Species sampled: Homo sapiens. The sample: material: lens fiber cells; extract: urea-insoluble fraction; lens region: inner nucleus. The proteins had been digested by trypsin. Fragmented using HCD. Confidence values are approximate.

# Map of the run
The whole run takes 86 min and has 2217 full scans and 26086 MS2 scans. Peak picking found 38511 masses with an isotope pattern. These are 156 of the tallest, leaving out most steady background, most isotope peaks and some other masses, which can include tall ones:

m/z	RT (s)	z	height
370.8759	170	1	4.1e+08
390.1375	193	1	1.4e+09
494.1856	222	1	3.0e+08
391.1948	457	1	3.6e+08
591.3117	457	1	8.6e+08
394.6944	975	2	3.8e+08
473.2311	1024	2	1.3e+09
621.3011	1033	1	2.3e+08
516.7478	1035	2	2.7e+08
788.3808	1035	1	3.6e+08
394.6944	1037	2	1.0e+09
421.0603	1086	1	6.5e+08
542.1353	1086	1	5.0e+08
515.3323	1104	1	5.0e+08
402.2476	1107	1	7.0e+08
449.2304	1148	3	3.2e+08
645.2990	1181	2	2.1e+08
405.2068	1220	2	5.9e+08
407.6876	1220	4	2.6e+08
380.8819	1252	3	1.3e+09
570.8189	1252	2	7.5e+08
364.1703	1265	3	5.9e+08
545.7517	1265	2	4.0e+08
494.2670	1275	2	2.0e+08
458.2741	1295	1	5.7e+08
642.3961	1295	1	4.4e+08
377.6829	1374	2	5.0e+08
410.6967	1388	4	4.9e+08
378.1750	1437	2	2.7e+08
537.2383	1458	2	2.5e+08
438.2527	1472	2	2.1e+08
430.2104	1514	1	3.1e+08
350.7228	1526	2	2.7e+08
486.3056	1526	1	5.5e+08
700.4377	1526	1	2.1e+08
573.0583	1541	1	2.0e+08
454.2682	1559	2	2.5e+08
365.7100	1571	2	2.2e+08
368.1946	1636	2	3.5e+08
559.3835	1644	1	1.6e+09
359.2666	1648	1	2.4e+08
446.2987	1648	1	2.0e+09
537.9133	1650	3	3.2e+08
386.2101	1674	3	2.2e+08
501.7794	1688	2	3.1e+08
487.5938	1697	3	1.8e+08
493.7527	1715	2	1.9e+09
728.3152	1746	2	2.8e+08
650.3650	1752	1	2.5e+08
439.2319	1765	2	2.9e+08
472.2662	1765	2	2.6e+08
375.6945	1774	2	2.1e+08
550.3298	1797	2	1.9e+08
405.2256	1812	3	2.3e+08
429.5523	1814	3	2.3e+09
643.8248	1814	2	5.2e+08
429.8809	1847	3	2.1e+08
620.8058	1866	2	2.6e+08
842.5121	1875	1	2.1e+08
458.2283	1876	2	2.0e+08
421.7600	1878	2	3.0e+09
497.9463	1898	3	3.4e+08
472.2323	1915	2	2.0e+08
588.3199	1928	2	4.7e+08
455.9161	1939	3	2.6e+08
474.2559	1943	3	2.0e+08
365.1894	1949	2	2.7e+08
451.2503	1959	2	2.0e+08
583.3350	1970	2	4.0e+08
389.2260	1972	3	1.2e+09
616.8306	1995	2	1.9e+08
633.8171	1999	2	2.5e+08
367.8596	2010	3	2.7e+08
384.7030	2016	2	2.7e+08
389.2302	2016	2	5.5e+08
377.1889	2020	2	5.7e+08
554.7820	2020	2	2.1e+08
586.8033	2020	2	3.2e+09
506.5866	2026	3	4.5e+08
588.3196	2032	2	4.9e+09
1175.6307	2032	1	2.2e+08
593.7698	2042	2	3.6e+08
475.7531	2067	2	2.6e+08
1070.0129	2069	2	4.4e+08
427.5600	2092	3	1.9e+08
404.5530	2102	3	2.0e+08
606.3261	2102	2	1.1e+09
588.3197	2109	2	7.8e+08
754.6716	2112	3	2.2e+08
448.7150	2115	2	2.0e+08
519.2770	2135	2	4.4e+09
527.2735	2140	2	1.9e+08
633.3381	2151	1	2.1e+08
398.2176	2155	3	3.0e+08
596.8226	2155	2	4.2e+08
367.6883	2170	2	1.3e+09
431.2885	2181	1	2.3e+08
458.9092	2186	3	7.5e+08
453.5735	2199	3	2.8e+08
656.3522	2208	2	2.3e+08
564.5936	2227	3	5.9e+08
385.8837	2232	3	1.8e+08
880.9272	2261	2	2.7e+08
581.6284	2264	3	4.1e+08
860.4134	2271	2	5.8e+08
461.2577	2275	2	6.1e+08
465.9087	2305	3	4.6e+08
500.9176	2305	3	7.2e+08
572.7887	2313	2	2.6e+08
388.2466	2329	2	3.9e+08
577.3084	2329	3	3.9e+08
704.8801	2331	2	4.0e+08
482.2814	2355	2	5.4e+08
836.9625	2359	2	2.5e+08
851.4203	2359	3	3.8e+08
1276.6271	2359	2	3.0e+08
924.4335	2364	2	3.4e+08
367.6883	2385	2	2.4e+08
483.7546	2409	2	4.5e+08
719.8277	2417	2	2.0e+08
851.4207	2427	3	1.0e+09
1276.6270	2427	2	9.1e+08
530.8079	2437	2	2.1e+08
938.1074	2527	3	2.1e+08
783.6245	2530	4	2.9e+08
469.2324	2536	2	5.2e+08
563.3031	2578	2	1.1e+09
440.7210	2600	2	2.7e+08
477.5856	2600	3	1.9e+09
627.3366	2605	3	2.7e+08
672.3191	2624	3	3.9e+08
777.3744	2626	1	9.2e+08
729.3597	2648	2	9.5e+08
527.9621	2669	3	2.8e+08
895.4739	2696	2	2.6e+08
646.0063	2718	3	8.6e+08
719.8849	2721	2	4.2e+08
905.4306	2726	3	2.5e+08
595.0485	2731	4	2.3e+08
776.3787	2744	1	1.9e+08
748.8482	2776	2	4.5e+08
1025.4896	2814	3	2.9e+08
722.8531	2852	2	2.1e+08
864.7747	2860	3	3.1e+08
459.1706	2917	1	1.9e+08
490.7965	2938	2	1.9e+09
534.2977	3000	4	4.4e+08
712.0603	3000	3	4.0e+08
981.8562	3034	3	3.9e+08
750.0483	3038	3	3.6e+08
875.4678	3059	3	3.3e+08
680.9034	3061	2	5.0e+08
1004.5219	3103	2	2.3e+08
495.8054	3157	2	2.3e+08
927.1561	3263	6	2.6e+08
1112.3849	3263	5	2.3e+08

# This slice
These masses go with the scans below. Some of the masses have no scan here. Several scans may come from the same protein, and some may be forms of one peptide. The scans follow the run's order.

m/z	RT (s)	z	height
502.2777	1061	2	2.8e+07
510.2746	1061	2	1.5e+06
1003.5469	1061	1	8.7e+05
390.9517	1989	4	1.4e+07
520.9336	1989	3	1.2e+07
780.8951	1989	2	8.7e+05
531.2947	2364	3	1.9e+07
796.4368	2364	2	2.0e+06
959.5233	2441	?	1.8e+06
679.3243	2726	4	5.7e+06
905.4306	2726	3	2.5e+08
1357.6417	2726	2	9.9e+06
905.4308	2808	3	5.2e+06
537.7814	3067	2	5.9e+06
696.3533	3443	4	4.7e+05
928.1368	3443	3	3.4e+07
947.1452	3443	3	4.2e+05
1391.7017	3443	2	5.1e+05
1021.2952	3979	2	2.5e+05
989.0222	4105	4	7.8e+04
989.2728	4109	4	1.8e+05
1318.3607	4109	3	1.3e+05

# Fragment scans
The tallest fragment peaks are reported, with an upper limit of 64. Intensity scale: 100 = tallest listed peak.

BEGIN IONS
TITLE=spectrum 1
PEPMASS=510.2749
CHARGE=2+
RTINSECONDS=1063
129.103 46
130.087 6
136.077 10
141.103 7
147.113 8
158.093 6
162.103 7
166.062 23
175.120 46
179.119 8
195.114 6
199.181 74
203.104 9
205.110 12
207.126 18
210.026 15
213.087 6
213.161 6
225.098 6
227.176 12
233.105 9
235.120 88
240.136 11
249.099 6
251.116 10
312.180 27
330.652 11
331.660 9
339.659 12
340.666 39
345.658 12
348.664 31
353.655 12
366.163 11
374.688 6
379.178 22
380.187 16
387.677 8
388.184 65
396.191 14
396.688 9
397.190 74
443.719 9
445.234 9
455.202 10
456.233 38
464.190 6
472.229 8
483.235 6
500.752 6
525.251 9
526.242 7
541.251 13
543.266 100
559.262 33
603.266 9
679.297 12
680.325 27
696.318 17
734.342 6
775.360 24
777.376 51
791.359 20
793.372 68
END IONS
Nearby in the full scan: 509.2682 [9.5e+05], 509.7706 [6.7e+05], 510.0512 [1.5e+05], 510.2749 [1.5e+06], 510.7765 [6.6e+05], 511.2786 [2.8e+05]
Rank 1: LIPH[Oxidation]SGSHR (40%) or LIP[Oxidation]HSGSHR (30%)
The site of the modification is ambiguous.
Explained peaks under the best match: y5 = 543.266, a2 = 199.181, y7 2+ = 397.190, y7 = 793.372, y7-H2O 2+ = 388.184, y1 = 175.120, y4 = 456.233, y6 2+ = 348.664, y2 = 312.180, y7-H2O = 775.360, y6 = 696.318, y6-H2O 2+ = 339.659, b2 = 227.176, y6-NH3 = 679.297, int(PH[Oxidation]) = 251.116, y5-H2O = 525.251, y5-NH3 = 526.242, y1-NH3 = 158.093, int(SH) = 225.098

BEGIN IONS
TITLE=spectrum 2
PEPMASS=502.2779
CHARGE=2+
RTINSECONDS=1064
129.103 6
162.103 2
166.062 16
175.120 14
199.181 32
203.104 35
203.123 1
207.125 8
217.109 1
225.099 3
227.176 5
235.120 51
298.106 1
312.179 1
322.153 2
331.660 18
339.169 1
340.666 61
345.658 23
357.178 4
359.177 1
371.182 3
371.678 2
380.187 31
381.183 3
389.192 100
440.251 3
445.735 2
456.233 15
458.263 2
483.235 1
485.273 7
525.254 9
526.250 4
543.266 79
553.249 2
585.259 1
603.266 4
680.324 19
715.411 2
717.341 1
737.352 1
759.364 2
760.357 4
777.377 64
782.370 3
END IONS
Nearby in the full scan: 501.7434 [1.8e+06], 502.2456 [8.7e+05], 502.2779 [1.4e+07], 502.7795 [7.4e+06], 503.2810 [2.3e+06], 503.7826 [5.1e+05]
Rank 1: LIPHSGSHR (99%)
Explained peaks: y7 2+ = 389.192, y5 = 543.266, y7 = 777.377, y6 2+ = 340.666, int(PH) = 235.120, a2 = 199.181, y7-H2O 2+ = 380.187, y6 = 680.324, y6-H2O 2+ = 331.660, y4 = 456.233, y1 = 175.120, y5-H2O = 525.254, int(PH-CO) = 207.125, b2 = 227.176, int(PHSGSH) = 603.266, y7-NH3 = 760.357, int(HS) = 225.099, int(PHS) = 322.153, y7-H2O = 759.364, y8 2+ = 445.735, y2 = 312.179

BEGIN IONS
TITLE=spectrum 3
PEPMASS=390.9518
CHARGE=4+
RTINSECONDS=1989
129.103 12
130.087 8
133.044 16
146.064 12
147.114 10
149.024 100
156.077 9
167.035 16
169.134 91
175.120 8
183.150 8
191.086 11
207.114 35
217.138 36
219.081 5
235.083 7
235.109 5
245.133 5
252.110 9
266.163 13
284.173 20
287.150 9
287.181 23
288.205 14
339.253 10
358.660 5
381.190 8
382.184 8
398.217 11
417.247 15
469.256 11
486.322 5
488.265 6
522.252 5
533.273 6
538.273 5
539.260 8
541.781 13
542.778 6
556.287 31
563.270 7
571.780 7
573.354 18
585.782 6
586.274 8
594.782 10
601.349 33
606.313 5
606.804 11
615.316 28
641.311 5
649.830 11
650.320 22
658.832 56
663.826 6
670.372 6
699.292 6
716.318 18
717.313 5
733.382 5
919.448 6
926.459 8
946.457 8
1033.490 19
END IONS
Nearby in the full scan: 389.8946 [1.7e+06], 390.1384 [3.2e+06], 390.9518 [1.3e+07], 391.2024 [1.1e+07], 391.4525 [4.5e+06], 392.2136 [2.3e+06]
Rank 1: LMSFRPIC[Carbamidomethyl]SANHK (99%)
Explained peaks: y11 2+ = 658.832, a2 = 217.138, y5 = 556.287, y10 2+ = 615.316, y11-NH3 2+ = 650.320, y2 = 284.173, y6 = 716.318, imm C(cam) = 133.044, y9 2+ = 541.781, y2-H2O = 266.163, y1-H2O = 129.103, y11-H2O 2+ = 649.830, y3 = 398.217, y4 = 469.256, y10-NH3 2+ = 606.804, y1 = 147.114, y8 = 926.459, y1-NH3 = 130.087, y5-NH3 = 539.260, y3-NH3 = 381.190, y9-NH3 2+ = 533.273, y6-NH3 = 699.292, int(SFRP) = 488.265, int(MSFR) = 522.252, y6 2+ = 358.660, b2 = 245.133, y5-H2O = 538.273, y10-H2O 2+ = 606.313

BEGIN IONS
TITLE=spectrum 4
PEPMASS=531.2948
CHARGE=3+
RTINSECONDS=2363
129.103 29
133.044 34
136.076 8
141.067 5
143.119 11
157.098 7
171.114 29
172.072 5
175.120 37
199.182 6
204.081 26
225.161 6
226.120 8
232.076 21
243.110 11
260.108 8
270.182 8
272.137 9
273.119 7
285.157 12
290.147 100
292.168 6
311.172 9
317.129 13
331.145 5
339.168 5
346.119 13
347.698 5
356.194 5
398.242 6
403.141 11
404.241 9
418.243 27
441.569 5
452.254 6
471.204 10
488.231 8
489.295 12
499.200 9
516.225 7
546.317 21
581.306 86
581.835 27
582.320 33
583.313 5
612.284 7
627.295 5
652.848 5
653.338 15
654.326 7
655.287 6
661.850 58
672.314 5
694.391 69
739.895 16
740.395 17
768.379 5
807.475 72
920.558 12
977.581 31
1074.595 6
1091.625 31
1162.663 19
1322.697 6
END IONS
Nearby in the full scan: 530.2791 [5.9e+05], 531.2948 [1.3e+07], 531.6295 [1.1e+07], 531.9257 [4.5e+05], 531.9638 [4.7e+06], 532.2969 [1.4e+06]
Rank 1: LGVC[Carbamidomethyl]ANGLLIYKDR (99%)
Explained peaks: y2 = 290.147, y4 = 581.306, y6 = 807.475, y5 = 694.391, y11 2+ = 661.850, y1 = 175.120, imm C(cam) = 133.044, y8 = 977.581, y9 = 1091.625, b2 = 171.114, int(GV-CO) = 129.103, y10 2+ = 581.835, y3 = 418.243, int(C[Carbamidomethyl]A-CO) = 204.081, int(C[Carbamidomethyl]A) = 232.076, y9 2+ = 546.317, y10 = 1162.663, y13 2+ isotope = 740.395, y13 2+ = 739.895, y11-NH3 2+ = 653.338, int(C[Carbamidomethyl]AN) = 346.119, int(GVC[Carbamidomethyl]) = 317.129, y8 2+ = 489.295, int(NGL) = 285.157, y7 = 920.558, a2 = 143.119, int(C[Carbamidomethyl]ANG) = 403.141, int(ANG) = 243.110, y2-H2O = 272.137, y6 2+ = 404.241, int(VC[Carbamidomethyl]) = 260.108, imm Y = 136.076, b3 = 270.182, y2-NH3 = 273.119, int(GV) = 157.098, b7-NH3 = 655.287, y11 = 1322.697, y9-NH3 = 1074.595, int(NGLL) = 398.242, int(YK) = 292.168, y11 3+ = 441.569, int(NG) = 172.072, b8-NH3 = 768.379, y11-H2O 2+ = 652.848, int(VC[Carbamidomethyl]A) = 331.145, int(ANGL) = 356.194, b7 = 672.314, y5 2+ = 347.698

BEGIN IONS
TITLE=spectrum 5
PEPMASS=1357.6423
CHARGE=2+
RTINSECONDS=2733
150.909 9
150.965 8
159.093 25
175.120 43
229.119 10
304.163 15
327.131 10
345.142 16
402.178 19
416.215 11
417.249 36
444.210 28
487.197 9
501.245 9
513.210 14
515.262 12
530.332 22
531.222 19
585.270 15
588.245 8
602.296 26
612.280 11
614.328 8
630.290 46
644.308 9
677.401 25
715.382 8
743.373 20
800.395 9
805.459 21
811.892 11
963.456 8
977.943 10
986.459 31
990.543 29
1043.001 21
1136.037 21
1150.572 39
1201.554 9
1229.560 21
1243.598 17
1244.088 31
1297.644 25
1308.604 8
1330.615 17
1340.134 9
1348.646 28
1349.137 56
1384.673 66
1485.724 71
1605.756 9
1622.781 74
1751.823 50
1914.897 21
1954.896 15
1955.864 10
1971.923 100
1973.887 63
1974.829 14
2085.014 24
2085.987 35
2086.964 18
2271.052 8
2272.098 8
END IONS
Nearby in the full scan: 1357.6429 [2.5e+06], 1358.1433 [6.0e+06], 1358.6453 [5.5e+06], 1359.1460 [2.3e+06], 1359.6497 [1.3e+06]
Rank 1: VESGAWIGYEHTSFC[Carbamidomethyl]GQQFILER (99%)
Explained peaks: y16 = 1971.923, y13 = 1622.781, y12 = 1485.724, y11 = 1384.673, parent-NH3 2+ = 1349.137, y14 = 1751.823, b6 = 630.290, y1 = 175.120, y9 = 1150.572, y3 = 417.249, y16 2+ = 986.459, y8 = 990.543, b5 = 444.210, parent-H2O 2+ = 1348.646, a6 = 602.296, y5 = 677.401, y10 = 1297.644, imm W = 159.093, y17 = 2085.014, y4 = 530.332, y17 2+ = 1043.001, y15 = 1914.897, y18 2+ = 1136.037, b11 = 1229.560, y6 = 805.459, b7 = 743.373, int(SGAW) = 402.178, int(YEHT) = 531.222, b12 = 1330.615, y21 2+ = 1243.598, int(ESGA) = 345.142, y2 = 304.163, y16-NH3 = 1954.896, b6-H2O = 612.280, y13 2+ = 811.892, a5 = 416.215, b2 = 229.119, y16-NH3 2+ = 977.943, int(GYEH) = 487.197, y13-NH3 = 1605.756, b8 = 800.395, b9 = 963.456, y18 = 2271.052, a7 = 715.382

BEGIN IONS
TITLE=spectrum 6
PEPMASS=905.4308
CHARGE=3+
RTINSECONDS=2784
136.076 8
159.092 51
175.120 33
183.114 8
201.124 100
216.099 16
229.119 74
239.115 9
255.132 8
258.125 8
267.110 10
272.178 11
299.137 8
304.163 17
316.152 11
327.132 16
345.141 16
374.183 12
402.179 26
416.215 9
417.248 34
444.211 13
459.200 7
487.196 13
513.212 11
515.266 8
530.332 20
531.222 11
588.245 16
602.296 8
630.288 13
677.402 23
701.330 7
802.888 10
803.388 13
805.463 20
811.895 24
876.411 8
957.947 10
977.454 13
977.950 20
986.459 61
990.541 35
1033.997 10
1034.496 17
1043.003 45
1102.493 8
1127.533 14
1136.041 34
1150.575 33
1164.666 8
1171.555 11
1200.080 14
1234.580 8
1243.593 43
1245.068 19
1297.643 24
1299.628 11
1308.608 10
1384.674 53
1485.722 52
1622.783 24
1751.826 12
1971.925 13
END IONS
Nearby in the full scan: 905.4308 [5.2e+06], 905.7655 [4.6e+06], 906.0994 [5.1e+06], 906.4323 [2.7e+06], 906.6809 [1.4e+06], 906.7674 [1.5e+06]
Same neutral mass as scan 5, in a different charge state. Shared peaks include that scan's y13, y13 2+, y14, y16, y16 2+, y17 2+, y18 2+ and y21 2+.
Rank 1: VESGAWIGYEHTSFC[Carbamidomethyl]GQQFILER (99%)
Explained peaks: a2 = 201.124, b2 = 229.119, y16 2+ = 986.459, y11 = 1384.674, y12 = 1485.722, imm W = 159.092, y17 2+ = 1043.003, y21 2+ = 1243.593, y8 = 990.541, y18 2+ = 1136.041, y3 = 417.248, y1 = 175.120, y9 = 1150.575, int(SGAW) = 402.179, y10 = 1297.643, y13 2+ = 811.895, y13 = 1622.783, y5 = 677.402, y4 = 530.332, y16-NH3 2+ = 977.950, y6 = 805.463, y17-NH3 2+ = 1034.496, y2 = 304.163, int(SGA) = 216.099, int(ESGA) = 345.141, y20 2+ = 1200.080, y18-NH3 2+ = 1127.533, y16-H2O 2+ = 977.454, b6 = 630.288, y16 = 1971.925, int(GYEH) = 487.196, y13-NH3 2+ = 803.388, b5 = 444.211, y14 = 1751.826, b3 = 316.152, y19 2+ = 1171.555, int(YEHT) = 531.222, y13-H2O 2+ = 802.888, int(EH) = 267.110, y15 2+ = 957.947, y17-H2O 2+ = 1033.997, a5 = 416.215, int(HT) = 239.115, imm Y = 136.076, y21-H2O 2+ = 1234.580, a6 = 602.296, y14 2+ = 876.411, int(AW) = 258.125

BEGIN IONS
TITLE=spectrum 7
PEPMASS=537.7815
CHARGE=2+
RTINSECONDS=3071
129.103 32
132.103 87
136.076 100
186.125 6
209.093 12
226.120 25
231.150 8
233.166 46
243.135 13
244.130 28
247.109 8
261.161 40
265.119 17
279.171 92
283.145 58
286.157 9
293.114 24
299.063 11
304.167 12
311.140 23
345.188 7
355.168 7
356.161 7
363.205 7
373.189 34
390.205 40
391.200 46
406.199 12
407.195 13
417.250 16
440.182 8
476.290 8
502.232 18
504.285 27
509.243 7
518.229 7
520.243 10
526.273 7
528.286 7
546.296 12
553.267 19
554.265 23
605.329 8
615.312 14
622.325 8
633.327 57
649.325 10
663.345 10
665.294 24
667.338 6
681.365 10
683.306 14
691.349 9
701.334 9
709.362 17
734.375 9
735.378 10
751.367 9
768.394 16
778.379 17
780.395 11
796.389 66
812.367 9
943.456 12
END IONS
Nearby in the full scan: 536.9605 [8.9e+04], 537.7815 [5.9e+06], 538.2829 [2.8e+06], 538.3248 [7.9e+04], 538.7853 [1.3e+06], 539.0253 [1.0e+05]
Rank 1: N[Deamidated]KFLEYFI (99%)
Explained peaks: imm Y = 136.076, y2 = 279.171, y1 = 132.103, b6 = 796.389, int(YF-CO) = 283.145, b5 = 633.327, b3 = 391.200, int(FLE) = 390.205, y2-H2O = 261.161, b3-H2O = 373.189, b2 = 244.130, b4 = 504.285, b2-H2O = 226.120, int(EY) = 293.114, int(YF) = 311.140, y4-H2O = 553.267, b6-H2O = 778.379, int(EY-CO) = 265.119, a6 = 768.394, b5-H2O = 615.312, int(LE) = 243.135, int(LEY) = 406.199, b7 = 943.456, int(EYF) = 440.182, a4 = 476.290, a5 = 605.329, a3 = 363.205

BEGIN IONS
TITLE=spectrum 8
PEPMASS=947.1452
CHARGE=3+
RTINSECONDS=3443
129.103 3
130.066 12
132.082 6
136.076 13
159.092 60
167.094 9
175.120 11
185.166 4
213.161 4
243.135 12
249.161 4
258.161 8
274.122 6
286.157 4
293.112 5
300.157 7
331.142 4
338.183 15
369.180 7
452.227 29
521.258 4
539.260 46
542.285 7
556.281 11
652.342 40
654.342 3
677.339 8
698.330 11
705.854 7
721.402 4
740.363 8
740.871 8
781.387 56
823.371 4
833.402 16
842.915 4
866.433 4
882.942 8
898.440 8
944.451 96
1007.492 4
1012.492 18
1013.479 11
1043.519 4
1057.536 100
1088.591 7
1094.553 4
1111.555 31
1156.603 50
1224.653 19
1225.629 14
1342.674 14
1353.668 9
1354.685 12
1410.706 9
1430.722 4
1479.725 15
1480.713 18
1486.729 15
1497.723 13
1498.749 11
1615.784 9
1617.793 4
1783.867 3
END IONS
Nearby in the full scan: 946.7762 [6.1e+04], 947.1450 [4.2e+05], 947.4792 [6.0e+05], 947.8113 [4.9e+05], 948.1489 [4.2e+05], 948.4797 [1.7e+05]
Rank 1: FNEIH[Carbamidomethyl]SLNVLEGSWVLYELSNYR (55%) or [Carbamidomethyl]-FNEIHSLNVLEGSWVLYELSNYR (10%) or FNE[Carbamidomethyl]IHSLNVLEGSWVLYELSNYR (5%)
The site of the modification is ambiguous.
Explained peaks under the best match: y8 = 1057.536, y7 = 944.451, imm W = 159.092, y6 = 781.387, y9 = 1156.603, y4 = 539.260, y5 = 652.342, b9 = 1111.555, y3 = 452.227, b10 = 1224.653, b13-NH3 = 1480.713, b8 = 1012.492, b14-H2O 2+ = 833.402, b13-H2O = 1479.725, y12 = 1486.729, y2 = 338.183, y10 = 1342.674, imm Y = 136.076, b13 = 1497.723, int(EI) = 243.135, y1 = 175.120, b5 = 698.330, b9 2+ = 556.281, y13 = 1615.784, b11 = 1353.668, b12 = 1410.706, b11 2+ = 677.339, b13-NH3 2+ = 740.871, b13-H2O 2+ = 740.363, b7 = 898.440, int(WV-CO) = 258.161, b15-H2O 2+ = 882.942, int(LEG) = 300.157, b12 2+ = 705.854, int(SW) = 274.122, int(YE) = 293.112, int(WV) = 286.157, b18 2+ = 1094.553, int(VL-CO) = 185.166, int(VL) = 213.161, int(GSW) = 331.142

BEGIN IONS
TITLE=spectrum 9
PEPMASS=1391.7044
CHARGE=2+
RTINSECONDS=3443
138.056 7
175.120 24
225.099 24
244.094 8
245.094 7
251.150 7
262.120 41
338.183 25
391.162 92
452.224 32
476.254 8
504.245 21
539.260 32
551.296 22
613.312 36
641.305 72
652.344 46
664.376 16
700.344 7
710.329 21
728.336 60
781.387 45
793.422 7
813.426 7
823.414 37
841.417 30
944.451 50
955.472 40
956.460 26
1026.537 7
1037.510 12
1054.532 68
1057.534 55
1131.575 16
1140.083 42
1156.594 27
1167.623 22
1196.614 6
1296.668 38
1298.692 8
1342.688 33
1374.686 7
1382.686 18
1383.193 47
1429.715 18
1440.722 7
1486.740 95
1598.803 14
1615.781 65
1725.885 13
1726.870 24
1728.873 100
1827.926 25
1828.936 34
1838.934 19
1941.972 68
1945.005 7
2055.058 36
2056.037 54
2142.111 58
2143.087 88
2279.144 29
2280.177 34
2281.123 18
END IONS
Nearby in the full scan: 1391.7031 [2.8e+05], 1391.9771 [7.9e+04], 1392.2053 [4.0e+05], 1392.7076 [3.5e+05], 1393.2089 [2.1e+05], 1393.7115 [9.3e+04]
Rank 1: FNEIHSLNVLEGSWVLYELSNYR (99%)
Explained peaks: y14 = 1728.873, y12 = 1486.740, b3 = 391.162, b5 = 641.305, y16 = 1941.972, b9 = 1054.532, y13 = 1615.781, b6 = 728.336, y18 = 2142.111, y8 = 1057.534, y7 = 944.451, parent-NH3 2+ = 1383.193, y5 = 652.344, y6 = 781.387, y19 2+ = 1140.083, b2 = 262.120, b8 = 955.472, b11 = 1296.668, b7-H2O = 823.414, a5 = 613.312, y17 = 2055.058, y15 isotope = 1828.936, y10 = 1342.688, y3 = 452.224, y4 = 539.260, b7 = 841.417, y19 = 2279.144, y9 = 1156.594, y2 = 338.183, y15 = 1827.926, int(HS) = 225.099, y1 = 175.120, b10 = 1167.623, b4 = 504.245, b6-H2O = 710.329, b16 = 1838.934, parent-H2O 2+ = 1382.686, y11 = 1429.715, y19-NH3 2+ = 1131.575, b15 = 1725.885, b9-NH3 = 1037.510, a4 = 476.254, int(NE) = 244.094, int(IH) = 251.150, a9 = 1026.537, a7 = 813.426, a6 = 700.344, b2-NH3 = 245.094, b13 = 1440.722, y20 2+ = 1196.614

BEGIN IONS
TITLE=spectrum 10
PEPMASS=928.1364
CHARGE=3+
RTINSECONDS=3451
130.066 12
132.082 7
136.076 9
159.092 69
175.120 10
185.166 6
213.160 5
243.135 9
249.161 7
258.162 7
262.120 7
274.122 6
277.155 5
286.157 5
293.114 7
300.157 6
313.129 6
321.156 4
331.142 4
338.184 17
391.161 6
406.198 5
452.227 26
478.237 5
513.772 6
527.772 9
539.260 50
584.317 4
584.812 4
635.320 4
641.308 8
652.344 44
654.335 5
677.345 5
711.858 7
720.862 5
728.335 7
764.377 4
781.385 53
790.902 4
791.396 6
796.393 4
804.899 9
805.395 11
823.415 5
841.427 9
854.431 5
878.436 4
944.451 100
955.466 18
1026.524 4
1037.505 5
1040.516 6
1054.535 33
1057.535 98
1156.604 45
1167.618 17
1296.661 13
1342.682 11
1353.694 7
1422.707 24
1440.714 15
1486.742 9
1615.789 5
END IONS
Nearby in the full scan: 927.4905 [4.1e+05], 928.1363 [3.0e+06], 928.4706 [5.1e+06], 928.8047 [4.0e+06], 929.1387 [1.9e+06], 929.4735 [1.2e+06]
Same neutral mass as scan 9, in a different charge state and at about the same time. Shared peaks include that scan's y5, y6, y7, y8, y9, y10, y12 and y13.
Rank 1: FNEIHSLNVLEGSWVLYELSNYR (99%)
Explained peaks: y7 = 944.451, y8 = 1057.535, imm W = 159.092, y6 = 781.385, y4 = 539.260, y9 = 1156.604, y5 = 652.344, b9 = 1054.535, y3 = 452.227, b13-H2O = 1422.707, b8 = 955.466, b10 = 1167.618, y2 = 338.184, b13 = 1440.714, b11 = 1296.661, b14-NH3 2+ = 805.395, y10 = 1342.682, y1 = 175.120, b14-H2O 2+ = 804.899, b7 = 841.427, b9 2+ = 527.772, y12 = 1486.742, imm Y = 136.076, int(EI) = 243.135, b5 = 641.308, int(YE) = 293.114, b12 = 1353.694, int(LY-CO) = 249.161, b13-H2O 2+ = 711.858, int(WV-CO) = 258.162, b6 = 728.335, b2 = 262.120, int(LEG) = 300.157, b3 = 391.161, int(GSW-H2O) = 313.129, int(VL-CO) = 185.166, int(SW) = 274.122, y8-NH3 = 1040.516, b7-H2O = 823.415, int(WV) = 286.157, y13 = 1615.789, int(LYE) = 406.198, b8 2+ = 478.237, b15-H2O 2+ = 854.431, int(LY) = 277.155, b9-NH3 = 1037.505, b12 2+ = 677.345, int(VL) = 213.160, b13 2+ = 720.862, int(GSW) = 331.142, y5-NH3 = 635.320, b10 2+ = 584.317, b5 2+ = 321.156

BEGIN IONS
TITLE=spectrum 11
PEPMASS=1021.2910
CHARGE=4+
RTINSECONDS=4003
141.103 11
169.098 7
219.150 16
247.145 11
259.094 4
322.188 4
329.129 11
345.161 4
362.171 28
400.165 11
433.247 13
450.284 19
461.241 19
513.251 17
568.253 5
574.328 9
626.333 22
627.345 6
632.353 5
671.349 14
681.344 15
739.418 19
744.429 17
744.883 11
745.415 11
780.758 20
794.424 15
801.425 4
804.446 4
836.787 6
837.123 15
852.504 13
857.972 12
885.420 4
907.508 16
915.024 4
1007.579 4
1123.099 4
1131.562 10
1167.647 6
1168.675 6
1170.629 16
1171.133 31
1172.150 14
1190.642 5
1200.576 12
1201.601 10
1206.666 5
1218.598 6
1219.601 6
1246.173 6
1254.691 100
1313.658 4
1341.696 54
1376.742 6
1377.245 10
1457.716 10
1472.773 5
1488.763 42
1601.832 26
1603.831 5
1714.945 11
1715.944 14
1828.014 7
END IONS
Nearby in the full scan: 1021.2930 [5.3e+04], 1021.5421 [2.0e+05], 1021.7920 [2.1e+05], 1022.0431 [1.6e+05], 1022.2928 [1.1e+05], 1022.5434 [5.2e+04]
Rank 1: FVDVLGLEEESLGSVPAPAC[Carbamidomethyl]ALLLLFPLTAQHEN[Deamidated]FRK (80%) or FVDVLGLEEESLGSVPAPAC[Carbamidomethyl]ALLLLFPLTAQ[Deamidated]HENFRK (5%)
The site of the modification is ambiguous.
Explained peaks under the best match: y22 2+ = 1254.691, y11 = 1341.696, y12 = 1488.763, y20 2+ isotope = 1171.133, b3 = 362.171, y13 = 1601.832, int(PAC[Carbamidomethyl]ALL) = 626.333, y20 3+ = 780.758, b4 = 461.241, y3 = 450.284, b7 = 744.429, int(PAC[Carbamidomethyl]AL) = 513.251, a2 = 219.150, y20 2+ = 1170.629, y22 3+ isotope = 837.123, y11 2+ = 671.349, y14 isotope = 1715.944, a4 = 433.247, y14 2+ = 857.972, b11-H2O = 1200.576, y14 = 1714.945, y12 2+ = 744.883, int(PA-CO) = 141.103, b2 = 247.145, int(APAC[Carbamidomethyl]) = 400.165, int(PAC[Carbamidomethyl]) = 329.129, b14-H2O = 1457.716, b10 = 1131.562, b5 = 574.328, int(PA) = 169.098, y15 = 1828.014, y22 3+ = 836.787, b11 isotope = 1219.601, b11 = 1218.598, y22-NH3 2+ = 1246.173, int(PAPAC[Carbamidomethyl]A) = 568.253, int(EE) = 259.094, b12-H2O = 1313.658, y13 2+ = 801.425, y21 3+ = 804.446, int(C[Carbamidomethyl]AL) = 345.161

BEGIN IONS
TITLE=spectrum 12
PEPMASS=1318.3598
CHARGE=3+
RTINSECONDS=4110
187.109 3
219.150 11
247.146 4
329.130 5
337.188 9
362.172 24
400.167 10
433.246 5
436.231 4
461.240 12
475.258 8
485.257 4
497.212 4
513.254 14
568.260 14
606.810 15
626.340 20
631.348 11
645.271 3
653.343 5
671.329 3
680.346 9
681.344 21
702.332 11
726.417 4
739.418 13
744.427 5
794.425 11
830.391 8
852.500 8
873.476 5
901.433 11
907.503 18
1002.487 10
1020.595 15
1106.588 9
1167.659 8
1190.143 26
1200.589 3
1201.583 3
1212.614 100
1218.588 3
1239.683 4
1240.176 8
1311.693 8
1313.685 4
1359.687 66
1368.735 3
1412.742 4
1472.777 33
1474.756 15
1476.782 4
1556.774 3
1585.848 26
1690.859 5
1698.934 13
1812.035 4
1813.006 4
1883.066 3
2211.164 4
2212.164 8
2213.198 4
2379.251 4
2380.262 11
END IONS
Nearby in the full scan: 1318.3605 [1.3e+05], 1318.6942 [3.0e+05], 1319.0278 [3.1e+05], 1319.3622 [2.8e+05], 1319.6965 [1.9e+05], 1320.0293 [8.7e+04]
Rank 1: FVDVLGLEEESLGSVPAPAC[Carbamidomethyl]ALLLLFPLTAQHENFR (99%)
Explained peaks: y10 = 1212.614, y11 = 1359.687, y12 = 1472.777, y13 = 1585.848, y21 2+ = 1190.143, b3 = 362.172, y10 2+ = 606.810, int(PAPAC[Carbamidomethyl]A) = 568.260, int(PAC[Carbamidomethyl]AL) = 513.254, y14 = 1698.934, b4 = 461.240, y5 = 702.332, b6 = 631.348, y21 isotope = 2380.262, y7 = 901.433, a2 = 219.150, int(APAC[Carbamidomethyl]) = 400.167, y8 = 1002.487, y11 2+ = 680.346, int(PAPA) = 337.188, y22 2+ isotope = 1240.176, y6 = 830.391, y19 isotope = 2212.164, y24 2+ = 1311.693, b8 = 873.476, a4 = 433.246, b7 = 744.427, int(PAC[Carbamidomethyl]) = 329.130, y21 = 2379.251, b12-H2O = 1313.685, y3 = 436.231, b2 = 247.146, y15 = 1812.035, y19 = 2211.164, y22 2+ = 1239.683, b7-H2O = 726.417, b11-H2O isotope = 1201.583, y16 = 1883.066, b11-H2O = 1200.589, b15-H2O = 1556.774, b11 = 1218.588, y11-H2O 2+ = 671.329, int(SV) = 187.109

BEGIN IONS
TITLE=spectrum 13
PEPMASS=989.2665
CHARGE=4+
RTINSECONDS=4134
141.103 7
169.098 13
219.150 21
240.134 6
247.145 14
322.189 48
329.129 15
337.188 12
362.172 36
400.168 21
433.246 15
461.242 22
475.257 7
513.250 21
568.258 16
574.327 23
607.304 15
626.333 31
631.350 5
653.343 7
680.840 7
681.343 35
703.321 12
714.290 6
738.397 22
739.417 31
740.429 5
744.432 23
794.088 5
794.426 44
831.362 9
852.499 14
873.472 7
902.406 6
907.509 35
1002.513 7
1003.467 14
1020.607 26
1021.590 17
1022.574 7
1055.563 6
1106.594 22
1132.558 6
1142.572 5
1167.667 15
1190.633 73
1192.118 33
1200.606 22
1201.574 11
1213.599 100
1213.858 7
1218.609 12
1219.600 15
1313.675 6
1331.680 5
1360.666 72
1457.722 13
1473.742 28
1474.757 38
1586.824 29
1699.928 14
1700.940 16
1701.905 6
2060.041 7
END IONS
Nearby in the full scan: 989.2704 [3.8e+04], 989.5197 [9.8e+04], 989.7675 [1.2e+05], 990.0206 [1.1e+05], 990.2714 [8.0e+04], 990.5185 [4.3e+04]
Against scan 12, the neutral mass is about 0.98 Da heavier. Recurring here: scan 12's b2, b3, b4, b6, b7, b8 and b11. Shifted by that mass: scan 12's y5 to 703.321, y6 to 831.362, y7 to 902.406, y8 to 1003.467, y10 to 1213.599.
Rank 1: FVDVLGLEEESLGSVPAPAC[Carbamidomethyl]ALLLLFPLTAQHEN[Deamidated]FR (98%)
Explained peaks: y10 = 1213.599, y21 2+ = 1190.633, y11 = 1360.666, y2 = 322.189, y12 isotope = 1474.757, b3 = 362.172, int(PAC[Carbamidomethyl]ALL) = 626.333, y13 = 1586.824, y12 = 1473.742, b5 = 574.327, b7 = 744.432, b4 = 461.242, y19 2+ = 1106.594, a2 = 219.150, int(APAC[Carbamidomethyl]) = 400.168, int(PAC[Carbamidomethyl]AL) = 513.250, int(PAPAC[Carbamidomethyl]A) = 568.258, y14 isotope = 1700.940, y10 2+ = 607.304, a4 = 433.246, int(PAC[Carbamidomethyl]) = 329.129, b2 = 247.145, y8 = 1003.467, y14 = 1699.928, int(PA) = 169.098, b14-H2O = 1457.722, b11 = 1218.609, y5 = 703.321, int(PAPA) = 337.188, y6 = 831.362, b9 = 1002.513, b8 = 873.472, y11 2+ = 680.840, int(PA-CO) = 141.103, int(APA) = 240.134, y7 = 902.406, b12-H2O = 1313.675, y21 3+ = 794.088, b6 = 631.350, b12 = 1331.680

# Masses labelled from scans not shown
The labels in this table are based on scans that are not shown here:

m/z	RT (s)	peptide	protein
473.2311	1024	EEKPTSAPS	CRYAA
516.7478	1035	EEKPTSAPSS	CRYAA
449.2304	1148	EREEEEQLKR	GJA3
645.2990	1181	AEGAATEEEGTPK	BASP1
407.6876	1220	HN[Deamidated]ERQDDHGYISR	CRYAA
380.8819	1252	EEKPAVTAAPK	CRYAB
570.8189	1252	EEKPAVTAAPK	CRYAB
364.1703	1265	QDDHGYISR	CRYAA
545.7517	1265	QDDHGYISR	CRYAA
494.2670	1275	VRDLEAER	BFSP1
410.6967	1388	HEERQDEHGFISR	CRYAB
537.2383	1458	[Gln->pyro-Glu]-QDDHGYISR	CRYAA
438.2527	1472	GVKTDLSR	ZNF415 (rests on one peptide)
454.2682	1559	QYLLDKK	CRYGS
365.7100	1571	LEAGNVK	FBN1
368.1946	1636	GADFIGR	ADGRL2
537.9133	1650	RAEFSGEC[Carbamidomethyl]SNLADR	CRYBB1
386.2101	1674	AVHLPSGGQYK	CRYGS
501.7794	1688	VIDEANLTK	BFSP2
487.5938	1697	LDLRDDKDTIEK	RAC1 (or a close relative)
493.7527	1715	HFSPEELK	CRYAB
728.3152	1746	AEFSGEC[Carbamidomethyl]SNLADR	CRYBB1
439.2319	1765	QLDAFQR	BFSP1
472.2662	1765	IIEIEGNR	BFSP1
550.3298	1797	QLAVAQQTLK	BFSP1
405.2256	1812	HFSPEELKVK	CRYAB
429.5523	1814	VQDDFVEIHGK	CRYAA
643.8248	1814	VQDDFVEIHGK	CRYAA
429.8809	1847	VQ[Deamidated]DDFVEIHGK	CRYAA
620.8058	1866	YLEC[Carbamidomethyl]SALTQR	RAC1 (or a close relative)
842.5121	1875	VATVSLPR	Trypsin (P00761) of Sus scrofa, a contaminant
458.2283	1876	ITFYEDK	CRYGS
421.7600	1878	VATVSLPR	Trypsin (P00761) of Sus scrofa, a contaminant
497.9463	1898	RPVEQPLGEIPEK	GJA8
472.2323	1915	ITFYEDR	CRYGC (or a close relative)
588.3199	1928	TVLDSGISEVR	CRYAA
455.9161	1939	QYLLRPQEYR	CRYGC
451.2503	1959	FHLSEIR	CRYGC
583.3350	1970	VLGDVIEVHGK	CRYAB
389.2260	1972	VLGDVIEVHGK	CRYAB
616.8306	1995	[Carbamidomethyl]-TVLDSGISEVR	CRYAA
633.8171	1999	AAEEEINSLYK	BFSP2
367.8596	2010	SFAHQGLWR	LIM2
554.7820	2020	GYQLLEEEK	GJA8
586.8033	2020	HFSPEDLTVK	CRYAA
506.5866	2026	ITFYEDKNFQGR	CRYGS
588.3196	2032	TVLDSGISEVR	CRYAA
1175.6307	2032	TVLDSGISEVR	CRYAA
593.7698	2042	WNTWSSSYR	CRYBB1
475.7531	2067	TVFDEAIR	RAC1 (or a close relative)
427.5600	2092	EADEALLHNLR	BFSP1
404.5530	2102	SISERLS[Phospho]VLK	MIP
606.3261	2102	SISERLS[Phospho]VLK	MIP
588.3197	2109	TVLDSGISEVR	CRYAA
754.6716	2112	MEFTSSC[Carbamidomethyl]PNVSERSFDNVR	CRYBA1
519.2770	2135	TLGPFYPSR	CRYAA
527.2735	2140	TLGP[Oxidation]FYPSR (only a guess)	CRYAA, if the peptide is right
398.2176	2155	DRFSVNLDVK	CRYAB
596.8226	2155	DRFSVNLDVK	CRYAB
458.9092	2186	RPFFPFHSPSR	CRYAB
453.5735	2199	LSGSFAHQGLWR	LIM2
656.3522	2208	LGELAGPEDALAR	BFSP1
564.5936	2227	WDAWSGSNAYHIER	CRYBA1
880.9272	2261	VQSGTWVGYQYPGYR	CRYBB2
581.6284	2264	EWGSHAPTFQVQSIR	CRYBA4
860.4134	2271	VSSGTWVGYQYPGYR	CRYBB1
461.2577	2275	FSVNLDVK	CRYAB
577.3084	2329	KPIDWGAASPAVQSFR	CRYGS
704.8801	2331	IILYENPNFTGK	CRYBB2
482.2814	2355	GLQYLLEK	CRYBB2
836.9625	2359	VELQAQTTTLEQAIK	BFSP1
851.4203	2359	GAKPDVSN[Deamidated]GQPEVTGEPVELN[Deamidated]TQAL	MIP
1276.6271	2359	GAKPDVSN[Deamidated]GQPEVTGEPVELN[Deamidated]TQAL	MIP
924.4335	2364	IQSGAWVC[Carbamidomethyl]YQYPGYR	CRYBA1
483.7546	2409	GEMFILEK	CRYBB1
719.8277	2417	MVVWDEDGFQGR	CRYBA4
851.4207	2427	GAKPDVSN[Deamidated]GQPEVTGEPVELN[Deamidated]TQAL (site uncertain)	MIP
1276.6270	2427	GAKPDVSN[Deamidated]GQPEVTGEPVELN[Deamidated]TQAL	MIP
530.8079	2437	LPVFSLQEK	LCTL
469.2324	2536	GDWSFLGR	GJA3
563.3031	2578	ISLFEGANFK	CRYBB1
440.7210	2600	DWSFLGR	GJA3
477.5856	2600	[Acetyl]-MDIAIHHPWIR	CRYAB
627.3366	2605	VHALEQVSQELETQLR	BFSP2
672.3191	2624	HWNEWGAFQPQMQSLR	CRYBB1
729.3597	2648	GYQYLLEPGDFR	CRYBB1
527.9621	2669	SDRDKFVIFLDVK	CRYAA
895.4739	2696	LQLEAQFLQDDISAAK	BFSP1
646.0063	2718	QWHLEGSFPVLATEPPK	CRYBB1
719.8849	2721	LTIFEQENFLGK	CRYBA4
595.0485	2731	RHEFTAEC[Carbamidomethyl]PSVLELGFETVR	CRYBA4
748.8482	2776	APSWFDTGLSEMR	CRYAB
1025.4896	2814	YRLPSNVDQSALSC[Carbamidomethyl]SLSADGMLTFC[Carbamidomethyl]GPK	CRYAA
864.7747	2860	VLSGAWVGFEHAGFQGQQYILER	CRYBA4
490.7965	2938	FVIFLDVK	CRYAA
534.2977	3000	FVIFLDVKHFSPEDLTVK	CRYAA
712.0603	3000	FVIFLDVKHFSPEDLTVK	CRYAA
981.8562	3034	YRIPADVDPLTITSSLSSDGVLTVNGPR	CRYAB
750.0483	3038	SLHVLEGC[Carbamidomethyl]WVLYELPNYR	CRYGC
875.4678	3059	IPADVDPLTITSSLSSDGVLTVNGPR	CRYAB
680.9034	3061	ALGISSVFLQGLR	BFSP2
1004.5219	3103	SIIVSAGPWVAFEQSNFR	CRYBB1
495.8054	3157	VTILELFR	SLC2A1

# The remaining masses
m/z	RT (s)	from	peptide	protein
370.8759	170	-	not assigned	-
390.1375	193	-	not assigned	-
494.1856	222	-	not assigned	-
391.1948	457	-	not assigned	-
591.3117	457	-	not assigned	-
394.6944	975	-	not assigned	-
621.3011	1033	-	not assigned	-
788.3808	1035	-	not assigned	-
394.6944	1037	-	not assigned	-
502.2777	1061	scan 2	LIPHSGSHR	CRYGD
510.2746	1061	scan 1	LIPH[Oxidation]SGSHR (only a guess)	CRYGD, if the peptide is right
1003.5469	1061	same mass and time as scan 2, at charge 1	LIPHSGSHR	CRYGD
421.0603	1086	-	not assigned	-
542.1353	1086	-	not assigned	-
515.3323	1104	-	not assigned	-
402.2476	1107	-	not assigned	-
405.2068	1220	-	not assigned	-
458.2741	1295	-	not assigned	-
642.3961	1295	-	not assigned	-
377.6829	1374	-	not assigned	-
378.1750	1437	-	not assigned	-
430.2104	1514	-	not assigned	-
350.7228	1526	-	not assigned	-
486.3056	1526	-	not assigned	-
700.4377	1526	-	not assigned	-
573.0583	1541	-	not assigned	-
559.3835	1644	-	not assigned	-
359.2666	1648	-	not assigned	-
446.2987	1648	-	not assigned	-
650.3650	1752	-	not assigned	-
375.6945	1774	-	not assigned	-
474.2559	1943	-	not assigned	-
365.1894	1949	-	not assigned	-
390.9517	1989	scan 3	LMSFRPIC[Carbamidomethyl]SANHK	CRYBA1
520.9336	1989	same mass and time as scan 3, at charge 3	LMSFRPIC[Carbamidomethyl]SANHK	CRYBA1
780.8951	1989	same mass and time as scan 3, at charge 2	LMSFRPIC[Carbamidomethyl]SANHK	CRYBA1
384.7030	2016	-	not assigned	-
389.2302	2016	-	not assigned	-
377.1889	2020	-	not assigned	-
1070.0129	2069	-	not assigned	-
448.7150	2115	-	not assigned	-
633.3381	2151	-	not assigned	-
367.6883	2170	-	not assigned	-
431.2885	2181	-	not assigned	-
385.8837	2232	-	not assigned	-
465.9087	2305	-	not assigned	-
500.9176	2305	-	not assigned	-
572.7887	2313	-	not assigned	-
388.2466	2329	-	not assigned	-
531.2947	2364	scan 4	LGVC[Carbamidomethyl]ANGLLIYKDR	EPB41L2
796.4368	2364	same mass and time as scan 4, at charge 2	LGVC[Carbamidomethyl]ANGLLIYKDR	EPB41L2
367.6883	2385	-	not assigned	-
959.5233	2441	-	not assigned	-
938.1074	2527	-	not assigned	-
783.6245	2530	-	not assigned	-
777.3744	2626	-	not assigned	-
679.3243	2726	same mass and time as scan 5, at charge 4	VESGAWIGYEHTSFC[Carbamidomethyl]GQQFILER	CRYBA1
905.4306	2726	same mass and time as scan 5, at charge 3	VESGAWIGYEHTSFC[Carbamidomethyl]GQQFILER	CRYBA1
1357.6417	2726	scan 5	VESGAWIGYEHTSFC[Carbamidomethyl]GQQFILER	CRYBA1
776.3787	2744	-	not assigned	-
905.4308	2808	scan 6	VESGAWIGYEHTSFC[Carbamidomethyl]GQQFILER	CRYBA1
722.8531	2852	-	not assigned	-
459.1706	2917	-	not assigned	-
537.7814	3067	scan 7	N[Deamidated]KFLEYFI	LGSN
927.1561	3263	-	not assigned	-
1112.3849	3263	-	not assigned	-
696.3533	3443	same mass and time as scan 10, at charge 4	FNEIHSLNVLEGSWVLYELSNYR	CRYGD
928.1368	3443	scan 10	FNEIHSLNVLEGSWVLYELSNYR	CRYGD
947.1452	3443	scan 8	FNEIH[Carbamidomethyl]SLNVLEGSWVLYELSNYR (uncertain)	CRYGD, if the peptide is right
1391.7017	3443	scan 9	FNEIHSLNVLEGSWVLYELSNYR	CRYGD
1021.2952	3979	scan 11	FVDVLGLEEESLGSVPAPAC[Carbamidomethyl]ALLLLFPLTAQHEN[Deamidated]FRK (site uncertain)	UCHL1
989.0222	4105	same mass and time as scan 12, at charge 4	FVDVLGLEEESLGSVPAPAC[Carbamidomethyl]ALLLLFPLTAQHENFR	UCHL1
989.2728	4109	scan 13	FVDVLGLEEESLGSVPAPAC[Carbamidomethyl]ALLLLFPLTAQHEN[Deamidated]FR	UCHL1
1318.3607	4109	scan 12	FVDVLGLEEESLGSVPAPAC[Carbamidomethyl]ALLLLFPLTAQHENFR	UCHL1

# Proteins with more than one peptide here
- Scans 2, 9 and 10: 2 peptides of Gamma-crystallin D (CRYGD, P07320). These scans cover residues 81-89 and 118-140 of its 174 residues. Scans 1 and 8 may belong here too.
- Scans 3, 5 and 6: 2 peptides of Beta-crystallin A3 (CRYBA1, P05813). These scans cover residues 68-90 and 110-122 of its 215 residues.
- Scans 11, 12 and 13: 2 peptides of Ubiquitin carboxyl-terminal hydrolase isozyme L1 (UCHL1, P09936). These scans cover residues 28-64 of its 223 residues.